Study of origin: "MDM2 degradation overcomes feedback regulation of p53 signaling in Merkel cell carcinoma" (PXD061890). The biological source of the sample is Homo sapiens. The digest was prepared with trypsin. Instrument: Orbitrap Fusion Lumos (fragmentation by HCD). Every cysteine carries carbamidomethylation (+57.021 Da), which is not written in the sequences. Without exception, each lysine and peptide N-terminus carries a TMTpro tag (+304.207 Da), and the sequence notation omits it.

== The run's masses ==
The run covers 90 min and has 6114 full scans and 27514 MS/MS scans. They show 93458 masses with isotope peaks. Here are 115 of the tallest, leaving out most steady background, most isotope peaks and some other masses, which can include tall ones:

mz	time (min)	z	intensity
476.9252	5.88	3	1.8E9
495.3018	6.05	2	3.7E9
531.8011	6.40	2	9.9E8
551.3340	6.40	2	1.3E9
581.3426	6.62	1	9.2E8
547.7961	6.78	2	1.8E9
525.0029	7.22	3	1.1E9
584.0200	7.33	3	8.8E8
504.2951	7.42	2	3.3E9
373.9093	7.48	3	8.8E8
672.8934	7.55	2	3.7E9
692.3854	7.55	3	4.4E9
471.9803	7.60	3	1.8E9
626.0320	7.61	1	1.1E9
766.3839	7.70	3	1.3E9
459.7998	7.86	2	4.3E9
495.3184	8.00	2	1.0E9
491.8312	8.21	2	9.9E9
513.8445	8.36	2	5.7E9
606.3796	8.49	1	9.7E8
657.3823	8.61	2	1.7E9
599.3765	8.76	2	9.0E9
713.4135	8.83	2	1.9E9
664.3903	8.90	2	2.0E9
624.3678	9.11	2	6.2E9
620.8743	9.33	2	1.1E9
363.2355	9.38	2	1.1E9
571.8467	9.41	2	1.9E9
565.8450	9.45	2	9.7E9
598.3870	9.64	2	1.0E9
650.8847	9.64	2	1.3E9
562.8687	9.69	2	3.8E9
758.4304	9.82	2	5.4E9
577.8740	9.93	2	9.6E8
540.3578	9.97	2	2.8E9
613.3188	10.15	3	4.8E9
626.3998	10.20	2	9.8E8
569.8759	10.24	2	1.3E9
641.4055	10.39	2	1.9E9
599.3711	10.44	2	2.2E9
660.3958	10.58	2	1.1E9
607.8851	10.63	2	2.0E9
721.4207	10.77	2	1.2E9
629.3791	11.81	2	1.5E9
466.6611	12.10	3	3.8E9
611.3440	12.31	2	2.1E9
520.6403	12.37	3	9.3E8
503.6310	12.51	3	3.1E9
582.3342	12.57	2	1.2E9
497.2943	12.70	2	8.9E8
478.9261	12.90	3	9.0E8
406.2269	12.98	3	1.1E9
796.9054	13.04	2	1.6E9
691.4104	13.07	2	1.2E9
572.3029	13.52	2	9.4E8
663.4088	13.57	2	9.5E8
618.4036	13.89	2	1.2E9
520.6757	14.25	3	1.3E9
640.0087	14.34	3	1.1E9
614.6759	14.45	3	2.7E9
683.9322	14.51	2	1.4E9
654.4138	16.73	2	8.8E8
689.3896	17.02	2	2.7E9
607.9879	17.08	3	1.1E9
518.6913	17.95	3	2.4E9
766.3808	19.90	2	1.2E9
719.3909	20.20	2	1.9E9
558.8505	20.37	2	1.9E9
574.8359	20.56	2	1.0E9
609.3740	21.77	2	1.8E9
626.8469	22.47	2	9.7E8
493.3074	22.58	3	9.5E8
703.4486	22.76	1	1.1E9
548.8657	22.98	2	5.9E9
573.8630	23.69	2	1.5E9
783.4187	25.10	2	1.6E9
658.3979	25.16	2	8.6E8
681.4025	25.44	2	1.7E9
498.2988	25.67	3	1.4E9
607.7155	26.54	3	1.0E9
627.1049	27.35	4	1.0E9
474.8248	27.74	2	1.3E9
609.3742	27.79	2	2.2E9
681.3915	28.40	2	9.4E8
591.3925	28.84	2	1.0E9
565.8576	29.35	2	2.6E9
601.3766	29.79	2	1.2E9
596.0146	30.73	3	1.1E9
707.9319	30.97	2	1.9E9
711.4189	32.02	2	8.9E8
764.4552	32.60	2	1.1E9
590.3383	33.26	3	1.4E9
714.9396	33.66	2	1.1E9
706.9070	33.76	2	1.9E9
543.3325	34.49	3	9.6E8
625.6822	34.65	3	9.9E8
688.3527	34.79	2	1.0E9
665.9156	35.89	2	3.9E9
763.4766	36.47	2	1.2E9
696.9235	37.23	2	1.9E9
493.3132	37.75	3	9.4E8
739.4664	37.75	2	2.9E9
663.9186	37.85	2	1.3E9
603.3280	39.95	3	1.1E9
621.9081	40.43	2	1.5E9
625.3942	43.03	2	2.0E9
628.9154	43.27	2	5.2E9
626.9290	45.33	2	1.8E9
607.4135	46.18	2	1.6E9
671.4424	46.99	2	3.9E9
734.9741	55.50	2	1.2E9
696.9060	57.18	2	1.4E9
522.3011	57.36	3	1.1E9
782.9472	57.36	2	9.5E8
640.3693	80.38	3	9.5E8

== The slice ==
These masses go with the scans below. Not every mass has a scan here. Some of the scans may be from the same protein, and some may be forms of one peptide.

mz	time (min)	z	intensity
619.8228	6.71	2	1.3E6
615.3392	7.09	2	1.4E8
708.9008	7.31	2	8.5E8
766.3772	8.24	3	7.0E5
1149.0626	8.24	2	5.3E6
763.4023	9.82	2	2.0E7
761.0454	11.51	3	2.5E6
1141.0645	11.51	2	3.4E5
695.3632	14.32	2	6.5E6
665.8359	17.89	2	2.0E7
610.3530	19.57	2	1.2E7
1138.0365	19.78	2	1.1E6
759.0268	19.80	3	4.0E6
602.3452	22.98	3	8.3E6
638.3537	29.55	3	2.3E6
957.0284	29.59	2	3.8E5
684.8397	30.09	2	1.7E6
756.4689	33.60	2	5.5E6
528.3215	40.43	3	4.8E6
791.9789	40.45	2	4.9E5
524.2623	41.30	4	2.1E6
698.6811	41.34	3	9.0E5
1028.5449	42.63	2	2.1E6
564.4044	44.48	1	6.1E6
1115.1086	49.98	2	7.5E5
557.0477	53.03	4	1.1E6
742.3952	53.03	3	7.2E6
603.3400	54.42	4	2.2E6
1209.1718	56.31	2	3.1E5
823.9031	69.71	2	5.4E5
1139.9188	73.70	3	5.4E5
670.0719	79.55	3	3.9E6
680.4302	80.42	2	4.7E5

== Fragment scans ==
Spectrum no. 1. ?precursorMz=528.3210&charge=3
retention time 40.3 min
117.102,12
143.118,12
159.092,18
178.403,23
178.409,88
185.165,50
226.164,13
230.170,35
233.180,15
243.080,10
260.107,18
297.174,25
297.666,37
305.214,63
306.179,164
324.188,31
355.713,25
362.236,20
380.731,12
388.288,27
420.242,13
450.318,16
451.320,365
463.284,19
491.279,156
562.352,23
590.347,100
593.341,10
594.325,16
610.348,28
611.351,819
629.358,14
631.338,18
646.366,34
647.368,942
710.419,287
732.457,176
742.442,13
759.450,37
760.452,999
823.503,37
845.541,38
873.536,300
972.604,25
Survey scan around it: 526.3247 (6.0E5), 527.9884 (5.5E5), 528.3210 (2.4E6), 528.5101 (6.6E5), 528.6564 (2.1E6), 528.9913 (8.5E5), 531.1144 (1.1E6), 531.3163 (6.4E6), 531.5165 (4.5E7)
Fragment assignments: y1 +K 451.320; y1^2 226.164; y2 +C 611.351; y2^2 306.179; y3 +V 710.419; y3^2 355.713; y4 +L 823.503; b1 +G 362.236; b2 +E 491.279; b3 +V 590.347; b4 +G 647.368; b5 +L 760.452; b6 +L 873.536; b7 +V 972.604; y2-H2O 593.341; y2-NH3 594.325; y2-NH3^2 297.666; b4-H2O 629.358; b5-H2O 742.442; a2 463.284; a3 562.352; a5 732.457; a6 845.541; int. VC 260.107; tag ion 305.214
Peptide: GEVGLLVCK
Reliability: 99%

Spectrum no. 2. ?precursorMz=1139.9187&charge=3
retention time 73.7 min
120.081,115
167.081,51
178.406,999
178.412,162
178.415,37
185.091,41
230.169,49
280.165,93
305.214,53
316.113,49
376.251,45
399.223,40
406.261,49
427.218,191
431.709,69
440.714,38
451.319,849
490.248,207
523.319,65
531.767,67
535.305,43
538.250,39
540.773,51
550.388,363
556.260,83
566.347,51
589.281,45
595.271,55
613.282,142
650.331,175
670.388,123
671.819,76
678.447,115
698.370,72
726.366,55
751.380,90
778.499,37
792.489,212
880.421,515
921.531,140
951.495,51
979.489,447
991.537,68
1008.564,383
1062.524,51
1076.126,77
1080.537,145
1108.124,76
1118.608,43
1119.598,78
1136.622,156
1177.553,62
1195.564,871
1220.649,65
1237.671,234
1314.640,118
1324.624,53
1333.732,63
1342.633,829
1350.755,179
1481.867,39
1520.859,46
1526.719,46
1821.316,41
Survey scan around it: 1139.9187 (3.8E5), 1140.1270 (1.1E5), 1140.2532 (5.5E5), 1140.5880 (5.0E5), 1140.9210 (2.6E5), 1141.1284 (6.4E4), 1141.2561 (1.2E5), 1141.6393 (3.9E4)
Fragment assignments: y1 +K 451.319; y2 +V 550.388; y3 +Q 678.447; y4 +N 792.489; y5 +E 921.531; y6 +S 1008.564; y7 +Q 1136.622; y8 +T 1237.671; y9 +L 1350.755; y11 +GI 1520.859; b1 +T 406.261; b2 +E 535.305; b3 +D 650.331; b4 +T 751.380; b5 +E 880.421; b6 +V 979.489; b7 +T 1080.537; b8 +D 1195.564; b9 +F 1342.633; b11 +PS 1526.719; y6-NH3 991.537; y7-H2O 1118.608; y7-NH3 1119.598; y8-NH3 1220.649; y9-NH3 1333.732; b7-H2O 1062.524; b8-H2O 1177.553; b9-H2O 1324.624; a6 951.495; a9 1314.640; int. PS-H2O 167.081; int. PS 185.091; int. EEG 316.113; int. PSLE 427.218; int. PSLEE 556.260; int. PSLEEG 613.282; F immonium 120.081; tag ion 305.214
Peptide: TEDTEVTDFPSLEEGILTQSENQVK
Reliability: 99%

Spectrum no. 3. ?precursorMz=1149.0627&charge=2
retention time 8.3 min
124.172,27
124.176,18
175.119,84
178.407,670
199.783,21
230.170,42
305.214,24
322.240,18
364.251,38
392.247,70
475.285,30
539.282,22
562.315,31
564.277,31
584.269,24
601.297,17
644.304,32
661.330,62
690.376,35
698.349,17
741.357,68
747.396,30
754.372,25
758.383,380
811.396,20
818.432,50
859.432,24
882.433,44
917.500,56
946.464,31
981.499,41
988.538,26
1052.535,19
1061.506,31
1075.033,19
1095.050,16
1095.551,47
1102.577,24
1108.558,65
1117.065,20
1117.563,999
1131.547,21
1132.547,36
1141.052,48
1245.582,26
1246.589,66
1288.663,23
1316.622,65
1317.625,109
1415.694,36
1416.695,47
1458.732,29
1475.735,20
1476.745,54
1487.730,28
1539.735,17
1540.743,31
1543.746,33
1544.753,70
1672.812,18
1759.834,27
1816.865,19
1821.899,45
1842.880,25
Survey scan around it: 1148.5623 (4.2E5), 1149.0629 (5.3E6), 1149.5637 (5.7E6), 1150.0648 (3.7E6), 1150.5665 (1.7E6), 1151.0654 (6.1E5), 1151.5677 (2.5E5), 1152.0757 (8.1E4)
Fragment assignments: y1 +R 175.119; y4 +PYE 564.277; y5 +P 661.330; y6 +P 758.383; y7 +T 859.432; y8 +S 946.464; y10 +AN 1131.547; y11 +N 1245.582; y12 +A 1316.622; y13 +V 1415.694; y15 +GA 1543.746; b1 +S 392.247; b2 +M[Oxidation] 539.282; b4 +SQ 754.372; b5 +G 811.396; b6 +A 882.433; b7 +V 981.499; b8 +A 1052.535; b13 1539.735; y5-NH3 644.304; y6-NH3 741.357; b2-CH4SO 475.285; b3-CH4SO 562.315; b4-CH4SO 690.376; b5-CH4SO 747.396; b6-CH4SO 818.432; b7-CH4SO 917.500; b8-CH4SO 988.538; b9-CH4SO 1102.577; b13-CH4SO 1475.735; a1 364.251; prec-CH4SO^2 1117.065; int. PPPYE 584.269; tag ion 305.214; y13 iso1 1416.695; b13 iso1 1540.743
Peptide: SM[Oxidation]SQGAVANANSTPPPYER
Reliability: 99%

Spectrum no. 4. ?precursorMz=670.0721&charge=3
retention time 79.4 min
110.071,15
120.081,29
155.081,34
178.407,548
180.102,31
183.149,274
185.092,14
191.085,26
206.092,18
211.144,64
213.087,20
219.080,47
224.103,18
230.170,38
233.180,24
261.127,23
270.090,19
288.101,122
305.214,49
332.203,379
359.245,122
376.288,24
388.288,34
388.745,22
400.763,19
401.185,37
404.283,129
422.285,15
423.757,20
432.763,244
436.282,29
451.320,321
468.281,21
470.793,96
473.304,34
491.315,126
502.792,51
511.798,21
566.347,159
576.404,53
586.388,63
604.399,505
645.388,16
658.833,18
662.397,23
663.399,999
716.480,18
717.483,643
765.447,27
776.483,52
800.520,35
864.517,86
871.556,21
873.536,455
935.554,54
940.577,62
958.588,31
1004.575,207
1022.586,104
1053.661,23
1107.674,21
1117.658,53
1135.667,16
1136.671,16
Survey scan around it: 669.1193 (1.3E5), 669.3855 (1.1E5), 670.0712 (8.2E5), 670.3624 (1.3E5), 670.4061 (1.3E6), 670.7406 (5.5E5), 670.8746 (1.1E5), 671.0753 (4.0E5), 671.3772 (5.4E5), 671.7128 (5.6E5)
Fragment assignments: y1 +K 451.320; y2 +D 566.347; y3 +P 663.399; y3^2 332.203; y4 +L 776.483; y4^2 388.745; y5 +P 873.536; b1 +V 404.283; b2 +S 491.315; b3 +I 604.399; b4 +L 717.483; b5 +M[Oxidation] 864.517; b6 +A 935.554; b7 +S 1022.586; b8 +I 1135.667; y3-H2O 645.388; b2-H2O 473.304; b3-H2O 586.388; b5-CH4SO 800.520; b6-CH4SO 871.556; b7-CH4SO 958.588; b7-H2O 1004.575; b8-H2O 1117.658; a1 376.288; a3 576.404; a8 1107.674; int. IP-CO 183.149; int. PD-CO 185.092; int. M[Oxidation]A-CO 191.085; int. IP 211.144; int. PD 213.087; int. M[Oxidation]A 219.080; int. LM[Oxidation] 261.127; tag ion 305.214; b8 iso1 1136.671
Peptide: VSILM[Oxidation]ASIPLPDK
Reliability: 99%

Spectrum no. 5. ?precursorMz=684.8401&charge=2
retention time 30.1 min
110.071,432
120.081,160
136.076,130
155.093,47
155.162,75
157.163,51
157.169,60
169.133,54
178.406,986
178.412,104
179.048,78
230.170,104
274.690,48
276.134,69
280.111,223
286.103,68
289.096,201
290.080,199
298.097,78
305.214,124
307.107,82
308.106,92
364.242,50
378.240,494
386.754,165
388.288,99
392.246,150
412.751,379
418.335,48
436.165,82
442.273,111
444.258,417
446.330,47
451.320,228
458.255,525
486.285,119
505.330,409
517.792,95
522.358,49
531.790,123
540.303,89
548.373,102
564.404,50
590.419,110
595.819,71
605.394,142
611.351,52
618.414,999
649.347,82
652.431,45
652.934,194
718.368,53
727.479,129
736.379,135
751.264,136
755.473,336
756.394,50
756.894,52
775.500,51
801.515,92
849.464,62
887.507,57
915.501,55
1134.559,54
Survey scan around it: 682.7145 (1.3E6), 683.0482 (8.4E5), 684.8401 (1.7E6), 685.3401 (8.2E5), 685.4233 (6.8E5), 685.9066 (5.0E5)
Fragment assignments: y1 +C 179.048; y2 +Q 307.107; y5 +HCF 751.264; b1 +S 392.246; b2 +L 505.330; b3 +L 618.414; b4 +H 755.473; b4^2 378.240; b5 +C 915.501; b5^2 458.255; b6^2 +F 531.790; b7^2 +Q 595.819; y2-H2O 289.096; y2-NH3 290.080; y3-H2O 436.165; a3 590.419; a4 727.479; a5 887.507; int. FQ 276.134; int. CF-CO 280.111; int. HC 298.097; int. CF 308.106; H immonium 110.071; F immonium 120.081; tag ion 305.214
Peptide: SLLHCFQC
Reliability: 99%

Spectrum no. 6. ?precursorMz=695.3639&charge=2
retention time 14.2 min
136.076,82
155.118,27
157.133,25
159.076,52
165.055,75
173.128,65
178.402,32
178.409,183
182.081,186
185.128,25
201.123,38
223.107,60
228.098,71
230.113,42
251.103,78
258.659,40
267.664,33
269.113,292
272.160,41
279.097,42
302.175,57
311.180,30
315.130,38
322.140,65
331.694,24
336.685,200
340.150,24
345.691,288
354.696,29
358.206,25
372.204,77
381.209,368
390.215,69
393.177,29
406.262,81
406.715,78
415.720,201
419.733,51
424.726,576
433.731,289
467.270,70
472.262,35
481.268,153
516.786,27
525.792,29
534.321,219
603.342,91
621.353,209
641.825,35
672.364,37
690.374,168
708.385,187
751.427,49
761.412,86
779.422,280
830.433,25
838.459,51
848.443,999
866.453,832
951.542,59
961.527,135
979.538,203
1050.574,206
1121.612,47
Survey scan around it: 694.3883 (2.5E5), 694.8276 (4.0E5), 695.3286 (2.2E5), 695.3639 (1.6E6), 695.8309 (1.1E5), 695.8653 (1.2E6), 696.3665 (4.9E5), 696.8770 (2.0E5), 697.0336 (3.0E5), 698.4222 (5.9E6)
Fragment assignments: y1 +Y 182.081; y2 +S 269.113; y3 +A 340.150; b1 +T 406.262; b2 +Q 534.321; b3 +S 621.353; b4 +S 708.385; b5 +A 779.422; b6 +S 866.453; b7 +L 979.538; b8 +A 1050.574; b9 +A 1121.612; y2-H2O 251.103; y3-H2O 322.140; y4-H2O 393.177; b3-H2O 603.342; b4-H2O 690.374; b5-H2O 761.412; b6-H2O 848.443; b7-H2O 961.527; a5 751.427; a6 838.459; a7 951.542; int. LA-CO 157.133; int. SA 159.076; int. SL-CO 173.128; int. LA 185.128; int. SL 201.123; int. AAS 230.113; int. ASL 272.160; Y immonium 136.076
Peptide: TQSSASLAASY
Reliability: 99%

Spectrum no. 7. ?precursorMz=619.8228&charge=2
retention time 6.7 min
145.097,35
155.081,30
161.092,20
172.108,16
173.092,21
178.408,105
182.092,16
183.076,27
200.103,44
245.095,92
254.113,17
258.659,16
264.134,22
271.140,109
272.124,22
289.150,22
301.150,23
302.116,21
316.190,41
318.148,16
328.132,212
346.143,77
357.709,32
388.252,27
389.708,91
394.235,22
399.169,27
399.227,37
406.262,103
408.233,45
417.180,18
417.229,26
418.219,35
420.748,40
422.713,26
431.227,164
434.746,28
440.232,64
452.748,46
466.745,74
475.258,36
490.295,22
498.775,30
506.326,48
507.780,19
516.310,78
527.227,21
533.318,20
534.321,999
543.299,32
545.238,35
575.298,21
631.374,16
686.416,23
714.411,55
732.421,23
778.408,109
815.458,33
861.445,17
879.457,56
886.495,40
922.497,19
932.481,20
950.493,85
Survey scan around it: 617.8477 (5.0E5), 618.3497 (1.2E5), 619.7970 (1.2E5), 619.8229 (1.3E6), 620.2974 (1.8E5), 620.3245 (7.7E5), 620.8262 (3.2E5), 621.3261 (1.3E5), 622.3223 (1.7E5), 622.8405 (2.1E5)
Fragment assignments: y2 +AA 161.092; y3 +Q 289.150; b1 +T 406.262; b2 +Q 534.321; b3 +P 631.374; b4 +M[Oxidation] 778.408; b5 +T 879.457; b6 +A 950.493; y3-H2O 271.140; y3-NH3 272.124; b2-H2O 516.310; b4-CH4SO 714.411; b5-CH4SO 815.458; b5-H2O 861.445; b6-CH4SO 886.495; b6-H2O 932.481; a2 506.326; a6 922.497; int. TA-CO 145.097; int. TA-H2O 155.081; int. AQ-CO 172.108; int. TA 173.092; int. AQ 200.103; int. PM[Oxidation] 245.095; int. TAQ 301.150; int. PM[Oxidation]T-H2O 328.132; int. PM[Oxidation]T 346.143; int. PM[Oxidation]TA 417.180; int. PM[Oxidation]TAQ 545.238
Peptide: TQPM[Oxidation]TAQAA
Reliability: 99%

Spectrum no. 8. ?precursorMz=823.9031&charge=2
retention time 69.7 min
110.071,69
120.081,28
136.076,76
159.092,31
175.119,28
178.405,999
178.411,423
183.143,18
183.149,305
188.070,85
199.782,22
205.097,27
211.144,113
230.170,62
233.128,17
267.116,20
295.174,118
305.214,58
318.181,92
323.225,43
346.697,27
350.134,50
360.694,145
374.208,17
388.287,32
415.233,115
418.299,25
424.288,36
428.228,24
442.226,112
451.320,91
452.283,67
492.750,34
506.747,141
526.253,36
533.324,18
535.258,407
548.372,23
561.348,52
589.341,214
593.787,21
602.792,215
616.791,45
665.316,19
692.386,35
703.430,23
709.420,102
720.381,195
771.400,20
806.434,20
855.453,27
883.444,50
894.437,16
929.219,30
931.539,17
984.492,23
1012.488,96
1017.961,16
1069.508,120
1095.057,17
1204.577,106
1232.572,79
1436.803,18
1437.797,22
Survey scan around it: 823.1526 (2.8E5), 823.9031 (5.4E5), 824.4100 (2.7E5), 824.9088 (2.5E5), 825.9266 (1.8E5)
Fragment assignments: y1 +W 205.097; y2 +L 318.181; y3 +P 415.233; b1 +F 452.283; b2 +H 589.341; b3 +M 720.381; b4 +Y 883.444; b5 +E 1012.488; b5^2 506.747; b6 +G 1069.508; b6^2 535.258; b7 +Y 1232.572; b7^2 616.791; b8^2 +P 665.316; b6-H2O^2 526.253; a1 424.288; a2 561.348; a3 692.386; a4 855.453; a5 984.492; a7 1204.577; int. YEG 350.134; int. YPL 374.208; H immonium 110.071; F immonium 120.081; Y immonium 136.076; W immonium 159.092; tag ion 305.214
Peptide: FHMYEGYPLW
Reliability: 99%

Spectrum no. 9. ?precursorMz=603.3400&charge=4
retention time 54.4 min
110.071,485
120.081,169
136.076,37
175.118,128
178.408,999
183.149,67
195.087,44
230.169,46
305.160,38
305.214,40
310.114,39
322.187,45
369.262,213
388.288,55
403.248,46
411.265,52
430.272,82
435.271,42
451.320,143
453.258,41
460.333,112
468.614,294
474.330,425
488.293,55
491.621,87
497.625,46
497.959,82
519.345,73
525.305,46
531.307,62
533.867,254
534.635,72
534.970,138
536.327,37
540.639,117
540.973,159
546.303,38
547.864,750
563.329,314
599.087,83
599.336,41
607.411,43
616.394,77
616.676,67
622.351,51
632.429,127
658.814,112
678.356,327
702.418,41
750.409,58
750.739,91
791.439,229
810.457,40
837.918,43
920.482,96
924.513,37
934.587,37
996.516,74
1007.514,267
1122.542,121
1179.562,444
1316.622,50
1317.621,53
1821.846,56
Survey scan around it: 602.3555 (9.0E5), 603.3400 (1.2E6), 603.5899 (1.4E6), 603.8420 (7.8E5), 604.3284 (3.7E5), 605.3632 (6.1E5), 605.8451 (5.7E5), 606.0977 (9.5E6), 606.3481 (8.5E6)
Fragment assignments: y1 +R 175.118; y2 +F 322.187; y3 +L 435.271; y4 +Q 563.329; y5 +D 678.356; y6 +I 791.439; y7 +E 920.482; y8 +S 1007.514; y9 +D 1122.542; y10 +G 1179.562; y11 +H 1316.622; y11^2 658.814; b1^2 +K 369.262; b3^2 +PL 474.330; b4^2 +F 547.864; b5^2 +H 616.394; b5^3 411.265; b6^3 +G 430.272; b7^2 +D 702.418; b7^3 468.614; b8^3 +S 497.625; b9^2 +E 810.457; b9^3 540.639; b11^2 +ID 924.513; b11^3 616.676; y2-NH3 305.160; y4-NH3 546.303; prec-NH3^4 599.087; int. HG 195.087; int. HGD 310.114; H immonium 110.071; F immonium 120.081; tag ion 305.214; b8^3 iso1 497.959; b9^3 iso1 540.973; prec-NH3^4 iso1 599.336; y11 iso1 1317.621
Peptide: KPLFHGDSEIDQLFR
Reliability: 99%

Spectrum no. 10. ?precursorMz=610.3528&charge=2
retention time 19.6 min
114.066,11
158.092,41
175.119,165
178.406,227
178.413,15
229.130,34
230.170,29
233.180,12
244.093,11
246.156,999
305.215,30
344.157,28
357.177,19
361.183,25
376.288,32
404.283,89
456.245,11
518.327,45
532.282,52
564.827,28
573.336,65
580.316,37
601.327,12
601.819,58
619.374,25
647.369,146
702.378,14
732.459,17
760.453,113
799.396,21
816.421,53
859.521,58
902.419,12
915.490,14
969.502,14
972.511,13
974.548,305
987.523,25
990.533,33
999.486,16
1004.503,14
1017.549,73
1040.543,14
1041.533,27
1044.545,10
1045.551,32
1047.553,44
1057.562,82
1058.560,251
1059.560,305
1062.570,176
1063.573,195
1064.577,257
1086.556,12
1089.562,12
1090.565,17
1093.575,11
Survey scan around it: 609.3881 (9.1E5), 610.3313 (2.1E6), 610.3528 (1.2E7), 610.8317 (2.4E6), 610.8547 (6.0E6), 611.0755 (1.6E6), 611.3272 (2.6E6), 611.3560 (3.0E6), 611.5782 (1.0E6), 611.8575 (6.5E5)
Fragment assignments: y1 +R 175.119; y2 +A 246.156; y3 +D 361.183; y5 +LV 573.336; y6 +E 702.378; y7 +N 816.421; b1 +V 404.283; b2 +N 518.327; b3 +E 647.369; b4 +L 760.453; b5 +V 859.521; b6 +D 974.548; y1-NH3 158.092; y2-NH3 229.130; y3-NH3 344.157; y7-NH3 799.396; a1 376.288; a3 619.374; a4 732.459; int. NE 244.093; int. NEL 357.177; int. NELV 456.245; tag ion 305.215
Peptide: VNELVDAR
Reliability: 99%

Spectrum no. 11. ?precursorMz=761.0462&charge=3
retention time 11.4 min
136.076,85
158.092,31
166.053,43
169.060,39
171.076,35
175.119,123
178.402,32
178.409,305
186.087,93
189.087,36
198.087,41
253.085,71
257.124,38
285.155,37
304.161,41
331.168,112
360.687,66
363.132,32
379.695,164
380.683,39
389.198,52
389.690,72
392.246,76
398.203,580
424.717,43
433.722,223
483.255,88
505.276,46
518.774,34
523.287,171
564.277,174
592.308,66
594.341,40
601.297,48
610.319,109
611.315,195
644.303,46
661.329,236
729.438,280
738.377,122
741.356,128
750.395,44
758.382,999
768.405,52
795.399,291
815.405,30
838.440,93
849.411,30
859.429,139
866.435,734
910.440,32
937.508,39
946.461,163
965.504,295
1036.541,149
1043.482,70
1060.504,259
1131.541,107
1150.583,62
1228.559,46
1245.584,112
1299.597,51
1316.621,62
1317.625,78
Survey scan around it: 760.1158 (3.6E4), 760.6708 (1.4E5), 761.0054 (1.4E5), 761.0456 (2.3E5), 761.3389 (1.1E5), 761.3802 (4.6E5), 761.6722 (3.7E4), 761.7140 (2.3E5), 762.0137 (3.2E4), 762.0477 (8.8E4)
Compared with scan 3, this peptide measures about 15.99 Da lighter. Shared peaks include that scan's y4, y5, y6, y7, y8, y10, y11 and y12. Shifted by that mass: that scan's b2 to 523.287, b4 to 738.377, b5 to 795.399, b6 to 866.435, b7 to 965.504.
Fragment assignments: y1 +R 175.119; y2 +E 304.161; y4 +PY 564.277; y5 +P 661.329; y5^2 331.168; y6 +P 758.382; y6^2 379.695; y7 +T 859.429; y8 +S 946.461; y9 +N 1060.504; y10 +A 1131.541; y11 +N 1245.584; y12 +A 1316.621; b1 +S 392.246; b2 +M 523.287; b3 +S 610.319; b4 +Q 738.377; b5 +G 795.399; b6 +A 866.435; b7 +V 965.504; b8 +A 1036.541; b9 +N 1150.583; y1-NH3 158.092; y5-NH3 644.303; y6-NH3 741.356; y9-NH3 1043.482; y11-NH3 1228.559; y12-NH3 1299.597; b2-H2O 505.276; b3-H2O 592.308; b6-NH3 849.411; a6 838.440; a7 937.508; int. ST-H2O 171.076; int. QG 186.087; int. ST 189.087; int. QGA 257.124; int. VAN 285.155; Y immonium 136.076; y12 iso1 1317.625
Peptide: SMSQGAVANANSTPPPYER
Reliability: 99%

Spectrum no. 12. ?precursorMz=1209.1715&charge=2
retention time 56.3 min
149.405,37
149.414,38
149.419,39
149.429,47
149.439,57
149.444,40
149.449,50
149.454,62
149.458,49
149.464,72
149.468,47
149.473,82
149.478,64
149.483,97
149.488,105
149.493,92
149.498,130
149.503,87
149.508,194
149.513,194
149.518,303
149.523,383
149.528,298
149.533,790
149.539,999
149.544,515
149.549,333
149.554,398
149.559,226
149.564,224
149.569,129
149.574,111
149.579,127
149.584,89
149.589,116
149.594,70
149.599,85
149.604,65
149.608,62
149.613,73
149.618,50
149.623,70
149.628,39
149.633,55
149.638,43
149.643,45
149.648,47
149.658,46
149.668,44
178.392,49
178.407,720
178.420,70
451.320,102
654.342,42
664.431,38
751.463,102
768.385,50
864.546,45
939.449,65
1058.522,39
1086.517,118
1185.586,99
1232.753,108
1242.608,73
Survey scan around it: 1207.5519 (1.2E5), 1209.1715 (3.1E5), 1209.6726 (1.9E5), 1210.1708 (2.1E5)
Fragment assignments: y1 +K 451.320; y3 +NV 664.431; y4 +S 751.463; y5 +I 864.546; y9 1232.753; b3 +GYE 654.342; b4 +N 768.385; b6 +GN 939.449; b7 +F 1086.517; b8 +V 1185.586; b9 +G 1242.608; a7 1058.522
Peptide: GYENGNFVGPTIISNVK
Reliability: 90%

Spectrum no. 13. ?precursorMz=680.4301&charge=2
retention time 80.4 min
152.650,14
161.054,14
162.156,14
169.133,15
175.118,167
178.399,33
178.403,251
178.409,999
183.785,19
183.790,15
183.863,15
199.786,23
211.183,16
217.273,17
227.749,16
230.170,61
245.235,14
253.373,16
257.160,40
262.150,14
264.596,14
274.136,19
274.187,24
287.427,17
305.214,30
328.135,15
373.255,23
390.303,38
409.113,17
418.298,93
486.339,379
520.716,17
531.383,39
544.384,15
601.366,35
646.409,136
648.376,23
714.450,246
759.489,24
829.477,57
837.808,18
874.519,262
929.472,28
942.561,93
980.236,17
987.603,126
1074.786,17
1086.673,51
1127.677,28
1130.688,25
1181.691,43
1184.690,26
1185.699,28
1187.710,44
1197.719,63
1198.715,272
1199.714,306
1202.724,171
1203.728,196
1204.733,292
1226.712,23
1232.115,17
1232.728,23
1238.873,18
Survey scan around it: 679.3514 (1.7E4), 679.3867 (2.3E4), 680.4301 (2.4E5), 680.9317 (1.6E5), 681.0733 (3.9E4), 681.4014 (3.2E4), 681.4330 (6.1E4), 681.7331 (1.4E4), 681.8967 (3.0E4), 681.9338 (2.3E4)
Fragment assignments: y1 +R 175.118; y2 +V 274.187; y3 +V 373.255; y4 +L 486.339; y5 +D 601.366; y6 +L 714.450; y7 +D 829.477; y8 +L 942.561; b1 +I 418.298; b2 +L 531.383; b3 +D 646.409; b4 +L 759.489; b5 +D 874.519; b6 +L 987.603; b7 +V 1086.673; y2-NH3 257.160; a1 390.303; tag ion 305.214
Peptide: ILDLDLVVR
Reliability: 99%

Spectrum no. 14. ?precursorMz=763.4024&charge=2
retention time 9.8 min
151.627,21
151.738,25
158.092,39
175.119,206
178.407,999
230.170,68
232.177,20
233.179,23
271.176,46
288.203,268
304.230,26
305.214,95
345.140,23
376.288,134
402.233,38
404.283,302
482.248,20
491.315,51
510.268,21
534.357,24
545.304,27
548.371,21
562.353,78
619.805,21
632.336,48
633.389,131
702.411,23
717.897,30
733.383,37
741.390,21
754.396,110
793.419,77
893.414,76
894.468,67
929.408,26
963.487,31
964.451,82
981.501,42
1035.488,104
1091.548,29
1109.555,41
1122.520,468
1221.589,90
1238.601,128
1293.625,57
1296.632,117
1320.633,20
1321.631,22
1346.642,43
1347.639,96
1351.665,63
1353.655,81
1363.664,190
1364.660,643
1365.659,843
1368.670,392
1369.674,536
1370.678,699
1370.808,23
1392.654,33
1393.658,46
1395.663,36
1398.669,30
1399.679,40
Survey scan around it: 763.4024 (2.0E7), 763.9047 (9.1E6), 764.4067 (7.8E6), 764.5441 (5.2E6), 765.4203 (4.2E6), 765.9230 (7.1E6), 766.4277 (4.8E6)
Fragment assignments: y1 +R 175.119; y2 +L 288.203; y4 +QE 545.304; y5 +S 632.336; y6 +T 733.383; y7 +C 893.414; y8 +A 964.451; y9 +A 1035.488; y10 +S 1122.520; b1 +V 404.283; b2 +S 491.315; b3 +A 562.353; b4 +A 633.389; b5 +C 793.419; b6 +T 894.468; b7 +S 981.501; b8 +Q 1109.555; b9 +E 1238.601; y1-NH3 158.092; y2-NH3 271.176; b7-H2O 963.487; b8-H2O 1091.548; a1 376.288; a3 534.357; prec-H2O^2 754.396; int. SQE 345.140; tag ion 305.214
Peptide: VSAACTSQELR
Reliability: 99%

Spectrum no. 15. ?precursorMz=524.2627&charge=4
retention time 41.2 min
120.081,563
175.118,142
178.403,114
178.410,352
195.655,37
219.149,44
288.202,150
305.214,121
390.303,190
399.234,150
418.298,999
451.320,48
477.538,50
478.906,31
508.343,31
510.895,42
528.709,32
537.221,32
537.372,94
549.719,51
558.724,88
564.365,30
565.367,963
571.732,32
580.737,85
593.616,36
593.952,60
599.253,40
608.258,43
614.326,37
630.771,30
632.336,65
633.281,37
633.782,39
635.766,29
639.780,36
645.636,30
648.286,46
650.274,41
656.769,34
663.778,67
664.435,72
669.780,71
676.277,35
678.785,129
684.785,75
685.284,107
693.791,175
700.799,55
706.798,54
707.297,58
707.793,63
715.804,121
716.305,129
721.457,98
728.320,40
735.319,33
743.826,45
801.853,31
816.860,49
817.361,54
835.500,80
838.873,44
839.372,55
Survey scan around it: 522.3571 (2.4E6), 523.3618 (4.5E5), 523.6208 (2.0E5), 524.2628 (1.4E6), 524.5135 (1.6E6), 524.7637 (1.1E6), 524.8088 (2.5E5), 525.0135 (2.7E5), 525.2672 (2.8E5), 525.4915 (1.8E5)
Fragment assignments: y1 +R 175.118; y2 +L 288.202; y9^2 537.221; y10^2 +S 580.737; y13^2 +GNV 715.804; y15^2 +FV 838.873; b1 +I 418.298; b2 +F 565.367; b3 +V 664.435; b4 +G 721.457; b5 +N 835.500; y9-NH3^2 528.709; y10-H2O^2 571.732; y12-NH3^2 678.785; y13-H2O^2 706.798; y13-NH3^2 707.297; a1 390.303; a2 537.372; F immonium 120.081; tag ion 305.214; y13-NH3^2 iso1 707.793; y13^2 iso1 716.305; y15^2 iso1 839.372
Peptide: IFVGNVSAACTSQELR and a calcium ion in place of two protons (+37.947 Da), position not fixed by the fragments
Reliability: 90%

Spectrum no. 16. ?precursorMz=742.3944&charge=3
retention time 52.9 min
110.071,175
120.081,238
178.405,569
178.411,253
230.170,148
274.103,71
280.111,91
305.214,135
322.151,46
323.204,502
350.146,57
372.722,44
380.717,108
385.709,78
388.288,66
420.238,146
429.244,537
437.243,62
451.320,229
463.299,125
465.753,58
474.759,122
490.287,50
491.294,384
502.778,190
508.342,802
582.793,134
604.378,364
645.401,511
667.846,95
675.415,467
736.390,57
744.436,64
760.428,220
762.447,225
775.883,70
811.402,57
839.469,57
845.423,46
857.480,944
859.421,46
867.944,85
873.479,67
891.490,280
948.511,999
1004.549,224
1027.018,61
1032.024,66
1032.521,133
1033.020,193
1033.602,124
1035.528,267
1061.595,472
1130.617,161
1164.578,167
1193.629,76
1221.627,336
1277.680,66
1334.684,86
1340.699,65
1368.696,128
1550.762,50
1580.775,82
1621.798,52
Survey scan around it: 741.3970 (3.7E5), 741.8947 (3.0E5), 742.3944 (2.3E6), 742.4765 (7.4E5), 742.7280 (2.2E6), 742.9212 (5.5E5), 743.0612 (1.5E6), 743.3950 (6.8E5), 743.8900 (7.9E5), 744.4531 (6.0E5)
Fragment assignments: y1 +K 451.320; y2 +G 508.342; y3 +H 645.401; y3^2 323.204; y4 +D 760.428; y4^2 380.717; y5 +P 857.480; y5^2 429.244; y6 +F 1004.549; y6^2 502.778; y7 +C 1164.578; y7^2 582.793; y9 +GI 1334.684; y9^2 667.846; y11 +SE 1550.762; y11^2 775.883; y12 +A 1621.798; y12^2 811.402; y13^2 +L 867.944; b1 +W 491.294; b2 +L 604.378; b3 +A 675.415; b4 +S 762.447; b5 +E 891.490; b6 +G 948.511; b7 +I 1061.595; b8 +C 1221.627; b9 +F 1368.696; b11 +PD 1580.775; b12^2 +H 859.421; y5-H2O 839.469; y5-H2O^2 420.238; b4-H2O 744.436; b5-H2O 873.479; a1 463.299; a7 1033.602; a8 1193.629; a9 1340.699; prec-H2O^3 736.390; int. SEG 274.103; int. PDH 350.146; H immonium 110.071; F immonium 120.081; tag ion 305.214
Peptide: WLASEGICFPDHGK
Reliability: 99%

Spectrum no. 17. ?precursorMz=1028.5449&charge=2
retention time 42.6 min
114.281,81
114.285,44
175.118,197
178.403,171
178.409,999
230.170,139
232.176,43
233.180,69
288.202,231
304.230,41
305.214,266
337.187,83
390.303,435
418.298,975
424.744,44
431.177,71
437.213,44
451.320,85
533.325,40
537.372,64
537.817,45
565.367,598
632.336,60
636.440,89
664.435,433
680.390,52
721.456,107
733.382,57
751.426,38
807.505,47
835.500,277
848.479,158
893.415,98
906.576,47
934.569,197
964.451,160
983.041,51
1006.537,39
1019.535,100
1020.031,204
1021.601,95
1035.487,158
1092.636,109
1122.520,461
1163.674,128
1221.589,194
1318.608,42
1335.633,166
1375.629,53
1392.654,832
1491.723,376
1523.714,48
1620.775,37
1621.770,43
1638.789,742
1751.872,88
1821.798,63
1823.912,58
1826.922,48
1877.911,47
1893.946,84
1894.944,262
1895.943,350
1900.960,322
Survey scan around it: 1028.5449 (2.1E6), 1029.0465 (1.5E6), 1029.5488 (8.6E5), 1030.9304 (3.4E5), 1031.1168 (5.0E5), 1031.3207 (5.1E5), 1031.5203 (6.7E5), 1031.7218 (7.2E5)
Against scan 15, this peptide measures about 37.95 Da lighter. Recurring here: scan 15's b1, b2, b3, b4, b5, y1 and y2.
Fragment assignments: y1 +R 175.118; y2 +L 288.202; y5 +SQE 632.336; y6 +T 733.382; y7 +C 893.415; y8 +A 964.451; y9 +A 1035.487; y10 +S 1122.520; y11 +V 1221.589; y12 +N 1335.633; y13 +G 1392.654; y14 +V 1491.723; y15 +F 1638.789; b1 +I 418.298; b2 +F 565.367; b3 +V 664.435; b4 +G 721.456; b5 +N 835.500; b6 +V 934.569; b7 +S 1021.601; b8 +A 1092.636; b9 +A 1163.674; y12-NH3 1318.608; y13-NH3 1375.629; y15-H2O 1620.775; y15-NH3 1621.770; b14-NH3 1751.872; a1 390.303; a2 537.372; a3 636.440; a5 807.505; a6 906.576; prec-H2O^2 1019.535; prec-NH3^2 1020.031; tag ion 305.214
Peptide: IFVGNVSAACTSQELR
Reliability: 99%

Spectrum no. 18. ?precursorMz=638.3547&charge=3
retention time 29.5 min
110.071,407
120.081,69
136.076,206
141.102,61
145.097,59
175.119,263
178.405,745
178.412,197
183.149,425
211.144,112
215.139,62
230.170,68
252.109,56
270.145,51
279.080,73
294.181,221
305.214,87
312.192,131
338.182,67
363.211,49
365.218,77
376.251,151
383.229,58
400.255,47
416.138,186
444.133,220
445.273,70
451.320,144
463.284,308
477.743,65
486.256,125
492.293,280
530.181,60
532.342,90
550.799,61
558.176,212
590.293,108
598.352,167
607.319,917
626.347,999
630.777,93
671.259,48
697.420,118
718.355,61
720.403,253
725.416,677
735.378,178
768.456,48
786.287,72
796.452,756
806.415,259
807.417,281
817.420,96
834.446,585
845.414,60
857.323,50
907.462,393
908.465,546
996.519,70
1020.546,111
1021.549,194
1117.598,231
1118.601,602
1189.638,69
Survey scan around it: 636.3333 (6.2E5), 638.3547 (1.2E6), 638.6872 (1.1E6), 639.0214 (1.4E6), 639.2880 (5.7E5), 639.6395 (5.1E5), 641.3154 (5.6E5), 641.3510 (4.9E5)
Fragment assignments: y1 +R 175.119; y2 +Y 338.182; y5 +PAT 607.319; y6 +Q 735.378; y7 +A 806.415; y8 +T 907.462; y9 +L 1020.546; y10 +P 1117.598; b1 +A 376.251; b2 +S 463.284; b3 +Y 626.347; b4 +V 725.416; b5 +A 796.452; y5-NH3 590.293; y6-NH3 718.355; b2-H2O 445.273; a3 598.352; a4 697.420; a5 768.456; int. PL-CO 183.149; int. PL 211.144; int. LT 215.139; int. PAT 270.145; int. PLT-H2O 294.181; int. PLT 312.192; int. APLT 383.229; Y immonium 136.076; tag ion 305.214
Peptide: ASYVAPLTAQPATYR
Reliability: 99%

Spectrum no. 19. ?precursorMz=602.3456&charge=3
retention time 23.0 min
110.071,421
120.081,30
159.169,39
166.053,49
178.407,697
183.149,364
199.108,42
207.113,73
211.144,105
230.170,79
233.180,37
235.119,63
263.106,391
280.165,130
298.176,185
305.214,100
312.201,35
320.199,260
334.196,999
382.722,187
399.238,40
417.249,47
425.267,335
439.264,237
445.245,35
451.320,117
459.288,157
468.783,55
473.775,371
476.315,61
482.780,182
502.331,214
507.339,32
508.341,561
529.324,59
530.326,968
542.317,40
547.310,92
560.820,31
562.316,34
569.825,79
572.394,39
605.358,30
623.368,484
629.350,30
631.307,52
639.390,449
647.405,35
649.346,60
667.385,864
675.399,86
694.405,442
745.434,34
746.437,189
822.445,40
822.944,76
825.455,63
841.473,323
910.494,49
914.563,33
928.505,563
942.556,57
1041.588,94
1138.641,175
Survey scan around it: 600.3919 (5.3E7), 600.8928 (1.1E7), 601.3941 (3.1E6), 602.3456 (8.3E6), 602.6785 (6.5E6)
Fragment assignments: y1 +K 451.320; y2 +G 508.341; y3 +D 623.368; y4 +A 694.405; y5 +F 841.473; y6 +S 928.505; y7 +L 1041.588; y8 +P 1138.641; y8^2 569.825; b2 +PG 459.288; b3 +A 530.326; b4 +H 667.385; b4^2 334.196; b5^2 +P 382.722; b6^2 +L 439.264; b7^2 +S 482.780; b10^2 +FAD 649.346; y3-H2O 605.358; y6-H2O 910.494; y8-H2O^2 560.820; y9-H2O^2 629.350; b7-H2O^2 473.775; b8-H2O^2 547.310; a3 502.331; a4 639.390; int. PL-CO 183.149; int. PL 211.144; int. HP 235.119; int. PLS-H2O 280.165; int. PLS 298.176; int. PLSF 445.245; int. PLSFAD 631.307; H immonium 110.071; F immonium 120.081; tag ion 305.214
Peptide: PGAHPLSFADGK
Reliability: 99%

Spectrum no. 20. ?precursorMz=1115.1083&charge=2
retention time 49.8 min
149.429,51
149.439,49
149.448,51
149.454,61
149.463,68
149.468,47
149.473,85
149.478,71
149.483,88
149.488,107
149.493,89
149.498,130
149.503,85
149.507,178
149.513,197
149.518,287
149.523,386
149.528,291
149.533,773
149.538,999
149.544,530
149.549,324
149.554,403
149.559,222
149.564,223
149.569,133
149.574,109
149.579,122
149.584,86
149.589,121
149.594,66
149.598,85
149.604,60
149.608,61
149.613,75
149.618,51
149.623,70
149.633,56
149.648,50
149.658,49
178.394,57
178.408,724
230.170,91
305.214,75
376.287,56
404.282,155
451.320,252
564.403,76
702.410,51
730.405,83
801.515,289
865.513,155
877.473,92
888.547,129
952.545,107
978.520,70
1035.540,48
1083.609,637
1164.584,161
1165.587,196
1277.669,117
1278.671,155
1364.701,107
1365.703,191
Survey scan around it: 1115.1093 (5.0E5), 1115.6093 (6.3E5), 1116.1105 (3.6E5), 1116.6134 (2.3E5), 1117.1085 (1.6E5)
Fragment assignments: no assignments
Peptide: unidentified

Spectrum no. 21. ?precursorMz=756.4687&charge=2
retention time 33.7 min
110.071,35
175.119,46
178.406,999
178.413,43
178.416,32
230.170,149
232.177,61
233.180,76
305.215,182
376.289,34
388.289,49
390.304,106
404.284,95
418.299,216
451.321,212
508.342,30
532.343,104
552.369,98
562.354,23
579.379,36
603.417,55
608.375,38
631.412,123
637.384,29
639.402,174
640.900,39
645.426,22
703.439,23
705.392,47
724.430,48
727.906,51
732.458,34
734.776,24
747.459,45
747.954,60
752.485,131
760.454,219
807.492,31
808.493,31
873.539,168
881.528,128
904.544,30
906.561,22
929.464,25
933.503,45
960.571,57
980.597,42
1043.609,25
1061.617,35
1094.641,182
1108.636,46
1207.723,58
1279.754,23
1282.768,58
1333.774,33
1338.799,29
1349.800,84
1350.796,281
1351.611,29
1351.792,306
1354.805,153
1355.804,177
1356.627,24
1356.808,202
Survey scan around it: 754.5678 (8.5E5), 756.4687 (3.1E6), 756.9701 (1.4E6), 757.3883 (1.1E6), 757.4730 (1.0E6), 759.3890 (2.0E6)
Fragment assignments: y1 +K 451.321; y2 +T 552.369; y3 +S 639.402; y4 +L 752.485; y5 +E 881.528; y6 +V 980.597; y7 +N 1094.641; b1 +I 418.299; b2 +N 532.343; b3 +V 631.412; b4 +E 760.454; b5 +L 873.539; b6 +S 960.571; b7 +T 1061.617; b7-H2O 1043.609; a1 390.304; a3 603.417; a4 732.458; prec-H2O^2 747.459; prec-NH3^2 747.954; tag ion 305.215
Peptide: INVELSTK
Reliability: 99%

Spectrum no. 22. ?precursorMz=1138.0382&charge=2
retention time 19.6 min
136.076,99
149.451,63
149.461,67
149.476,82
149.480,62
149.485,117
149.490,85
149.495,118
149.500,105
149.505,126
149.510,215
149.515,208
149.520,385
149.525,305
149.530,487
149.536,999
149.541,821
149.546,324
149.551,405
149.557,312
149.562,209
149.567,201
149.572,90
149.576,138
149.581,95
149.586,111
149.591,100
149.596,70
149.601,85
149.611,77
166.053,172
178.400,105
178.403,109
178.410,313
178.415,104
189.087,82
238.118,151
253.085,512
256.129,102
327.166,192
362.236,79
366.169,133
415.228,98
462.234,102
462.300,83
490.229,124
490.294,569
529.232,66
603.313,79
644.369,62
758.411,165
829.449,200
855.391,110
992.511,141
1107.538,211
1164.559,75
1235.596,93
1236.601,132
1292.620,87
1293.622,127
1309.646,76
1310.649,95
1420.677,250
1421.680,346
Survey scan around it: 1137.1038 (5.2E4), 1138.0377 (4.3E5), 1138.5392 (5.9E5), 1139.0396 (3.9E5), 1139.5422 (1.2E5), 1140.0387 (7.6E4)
Fragment assignments: y1 +M[Oxidation] 166.053; y2 +S 253.085; y3 +L 366.169; y4 +Y 529.232; y8 855.391; b1 +G 362.236; b2 +Q 490.294; b4 +PG 644.369; b5 +N 758.411; b6 +A 829.449; b7 +Y 992.511; b8 +D 1107.538; b9 +G 1164.559; b10 +A 1235.596; b11 +G 1292.620; b12 +Q 1420.677; y2-CH4SO 189.087; a2 462.300; int. PSA-H2O 238.118; int. PSA 256.129; int. PSAA 327.166; int. PSAAY 490.229; int. PSAAYL 603.313; Y immonium 136.076; b10 iso1 1236.601; b11 iso1 1293.622; b12 iso1 1421.680
Peptide: GQPGNAYDGAGQPSAAYLSM[Oxidation]
Reliability: 99%

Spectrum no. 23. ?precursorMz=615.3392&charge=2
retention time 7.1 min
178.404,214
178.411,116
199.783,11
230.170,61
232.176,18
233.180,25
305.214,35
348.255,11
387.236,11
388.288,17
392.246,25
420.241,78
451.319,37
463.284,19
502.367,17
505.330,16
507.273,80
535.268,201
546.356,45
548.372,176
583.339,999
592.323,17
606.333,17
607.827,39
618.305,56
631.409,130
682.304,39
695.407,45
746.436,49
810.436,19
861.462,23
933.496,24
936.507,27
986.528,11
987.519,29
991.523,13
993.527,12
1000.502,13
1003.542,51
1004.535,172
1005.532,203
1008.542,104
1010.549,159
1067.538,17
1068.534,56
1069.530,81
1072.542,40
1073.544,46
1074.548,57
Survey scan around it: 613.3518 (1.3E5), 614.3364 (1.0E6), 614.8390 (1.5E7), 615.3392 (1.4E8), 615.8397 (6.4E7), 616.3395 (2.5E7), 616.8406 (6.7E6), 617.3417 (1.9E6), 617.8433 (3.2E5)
Fragment assignments: no assignments
Peptide: none found

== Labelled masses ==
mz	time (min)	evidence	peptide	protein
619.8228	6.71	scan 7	TQPM[Oxidation]TAQAA	RBM14
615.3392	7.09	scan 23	unknown	-
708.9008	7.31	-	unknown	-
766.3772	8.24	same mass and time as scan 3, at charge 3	SM[Oxidation]SQGAVANANSTPPPYER	RBM14
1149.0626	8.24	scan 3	SM[Oxidation]SQGAVANANSTPPPYER	RBM14
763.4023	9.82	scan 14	VSAACTSQELR	RBM14
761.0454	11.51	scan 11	SMSQGAVANANSTPPPYER	RBM14
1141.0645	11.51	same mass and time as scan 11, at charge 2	SMSQGAVANANSTPPPYER	RBM14
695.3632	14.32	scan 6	TQSSASLAASY	RBM14
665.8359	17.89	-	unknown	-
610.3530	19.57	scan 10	VNELVDAR	UHRF2
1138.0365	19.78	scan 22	GQPGNAYDGAGQPSAAYLSM[Oxidation]	RBM14
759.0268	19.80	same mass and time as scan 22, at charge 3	GQPGNAYDGAGQPSAAYLSM[Oxidation]	RBM14
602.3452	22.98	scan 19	PGAHPLSFADGK	UHRF2
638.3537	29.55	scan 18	ASYVAPLTAQPATYR	RBM14
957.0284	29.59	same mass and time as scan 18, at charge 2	ASYVAPLTAQPATYR	RBM14
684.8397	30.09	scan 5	SLLHCFQC	SLC27A2
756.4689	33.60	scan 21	INVELSTK	RBM14
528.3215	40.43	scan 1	GEVGLLVCK	SLC27A2
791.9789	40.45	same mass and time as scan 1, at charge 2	GEVGLLVCK	SLC27A2
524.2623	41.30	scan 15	IFVGNVSAACTSQELR and a calcium ion in place of two protons (+37.947 Da), position not fixed by the fragments	RBM14
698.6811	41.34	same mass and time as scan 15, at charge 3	IFVGNVSAACTSQELR with a calcium ion in place of two protons (+37.947 Da); the site is not settled	RBM14
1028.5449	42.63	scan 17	IFVGNVSAACTSQELR	RBM14
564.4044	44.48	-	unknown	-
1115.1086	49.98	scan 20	unknown	-
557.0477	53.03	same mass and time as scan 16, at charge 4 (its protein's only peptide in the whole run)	WLASEGICFPDHGK	THSD7B (rests on one peptide)
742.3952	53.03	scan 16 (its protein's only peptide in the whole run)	WLASEGICFPDHGK	THSD7B (rests on one peptide)
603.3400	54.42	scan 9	KPLFHGDSEIDQLFR	CDK1
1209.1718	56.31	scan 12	GYENGNFVGPTIISNVK	-
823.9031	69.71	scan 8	FHMYEGYPLW	PNP
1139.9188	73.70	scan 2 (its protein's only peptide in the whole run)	TEDTEVTDFPSLEEGILTQSENQVK	ALMS1 (rests on one peptide)
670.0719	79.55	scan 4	VSILM[Oxidation]ASIPLPDK	PNP
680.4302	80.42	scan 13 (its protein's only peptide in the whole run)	ILDLDLVVR	DOCK1 (rests on one peptide)

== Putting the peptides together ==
- Scans 1 and 5: 2 peptides of Long-chain fatty acid transport protein 2 (SLC27A2, O14975). These scans cover residues 142-149 and 420-428 of its 620 residues.
- Scans 3, 6, 7, 11, 14, 15, 17, 18, 21 and 22: 8 peptides of RNA-binding protein 14 (RBM14, Q96PK6). These scans cover residues 81-96, 142-149, 224-238, 263-271, 518-528 and 542-578 of its 669 residues.
- Scans 4 and 8: 2 peptides of Purine nucleoside phosphorylase (PNP, P00491). These scans cover residues 85-94 and 275-287 of its 289 residues.
- Scans 10 and 19: 2 peptides of E3 ubiquitin-protein ligase UHRF2 (UHRF2, Q96PU4). These scans cover residues 129-136 and 311-322 of its 802 residues.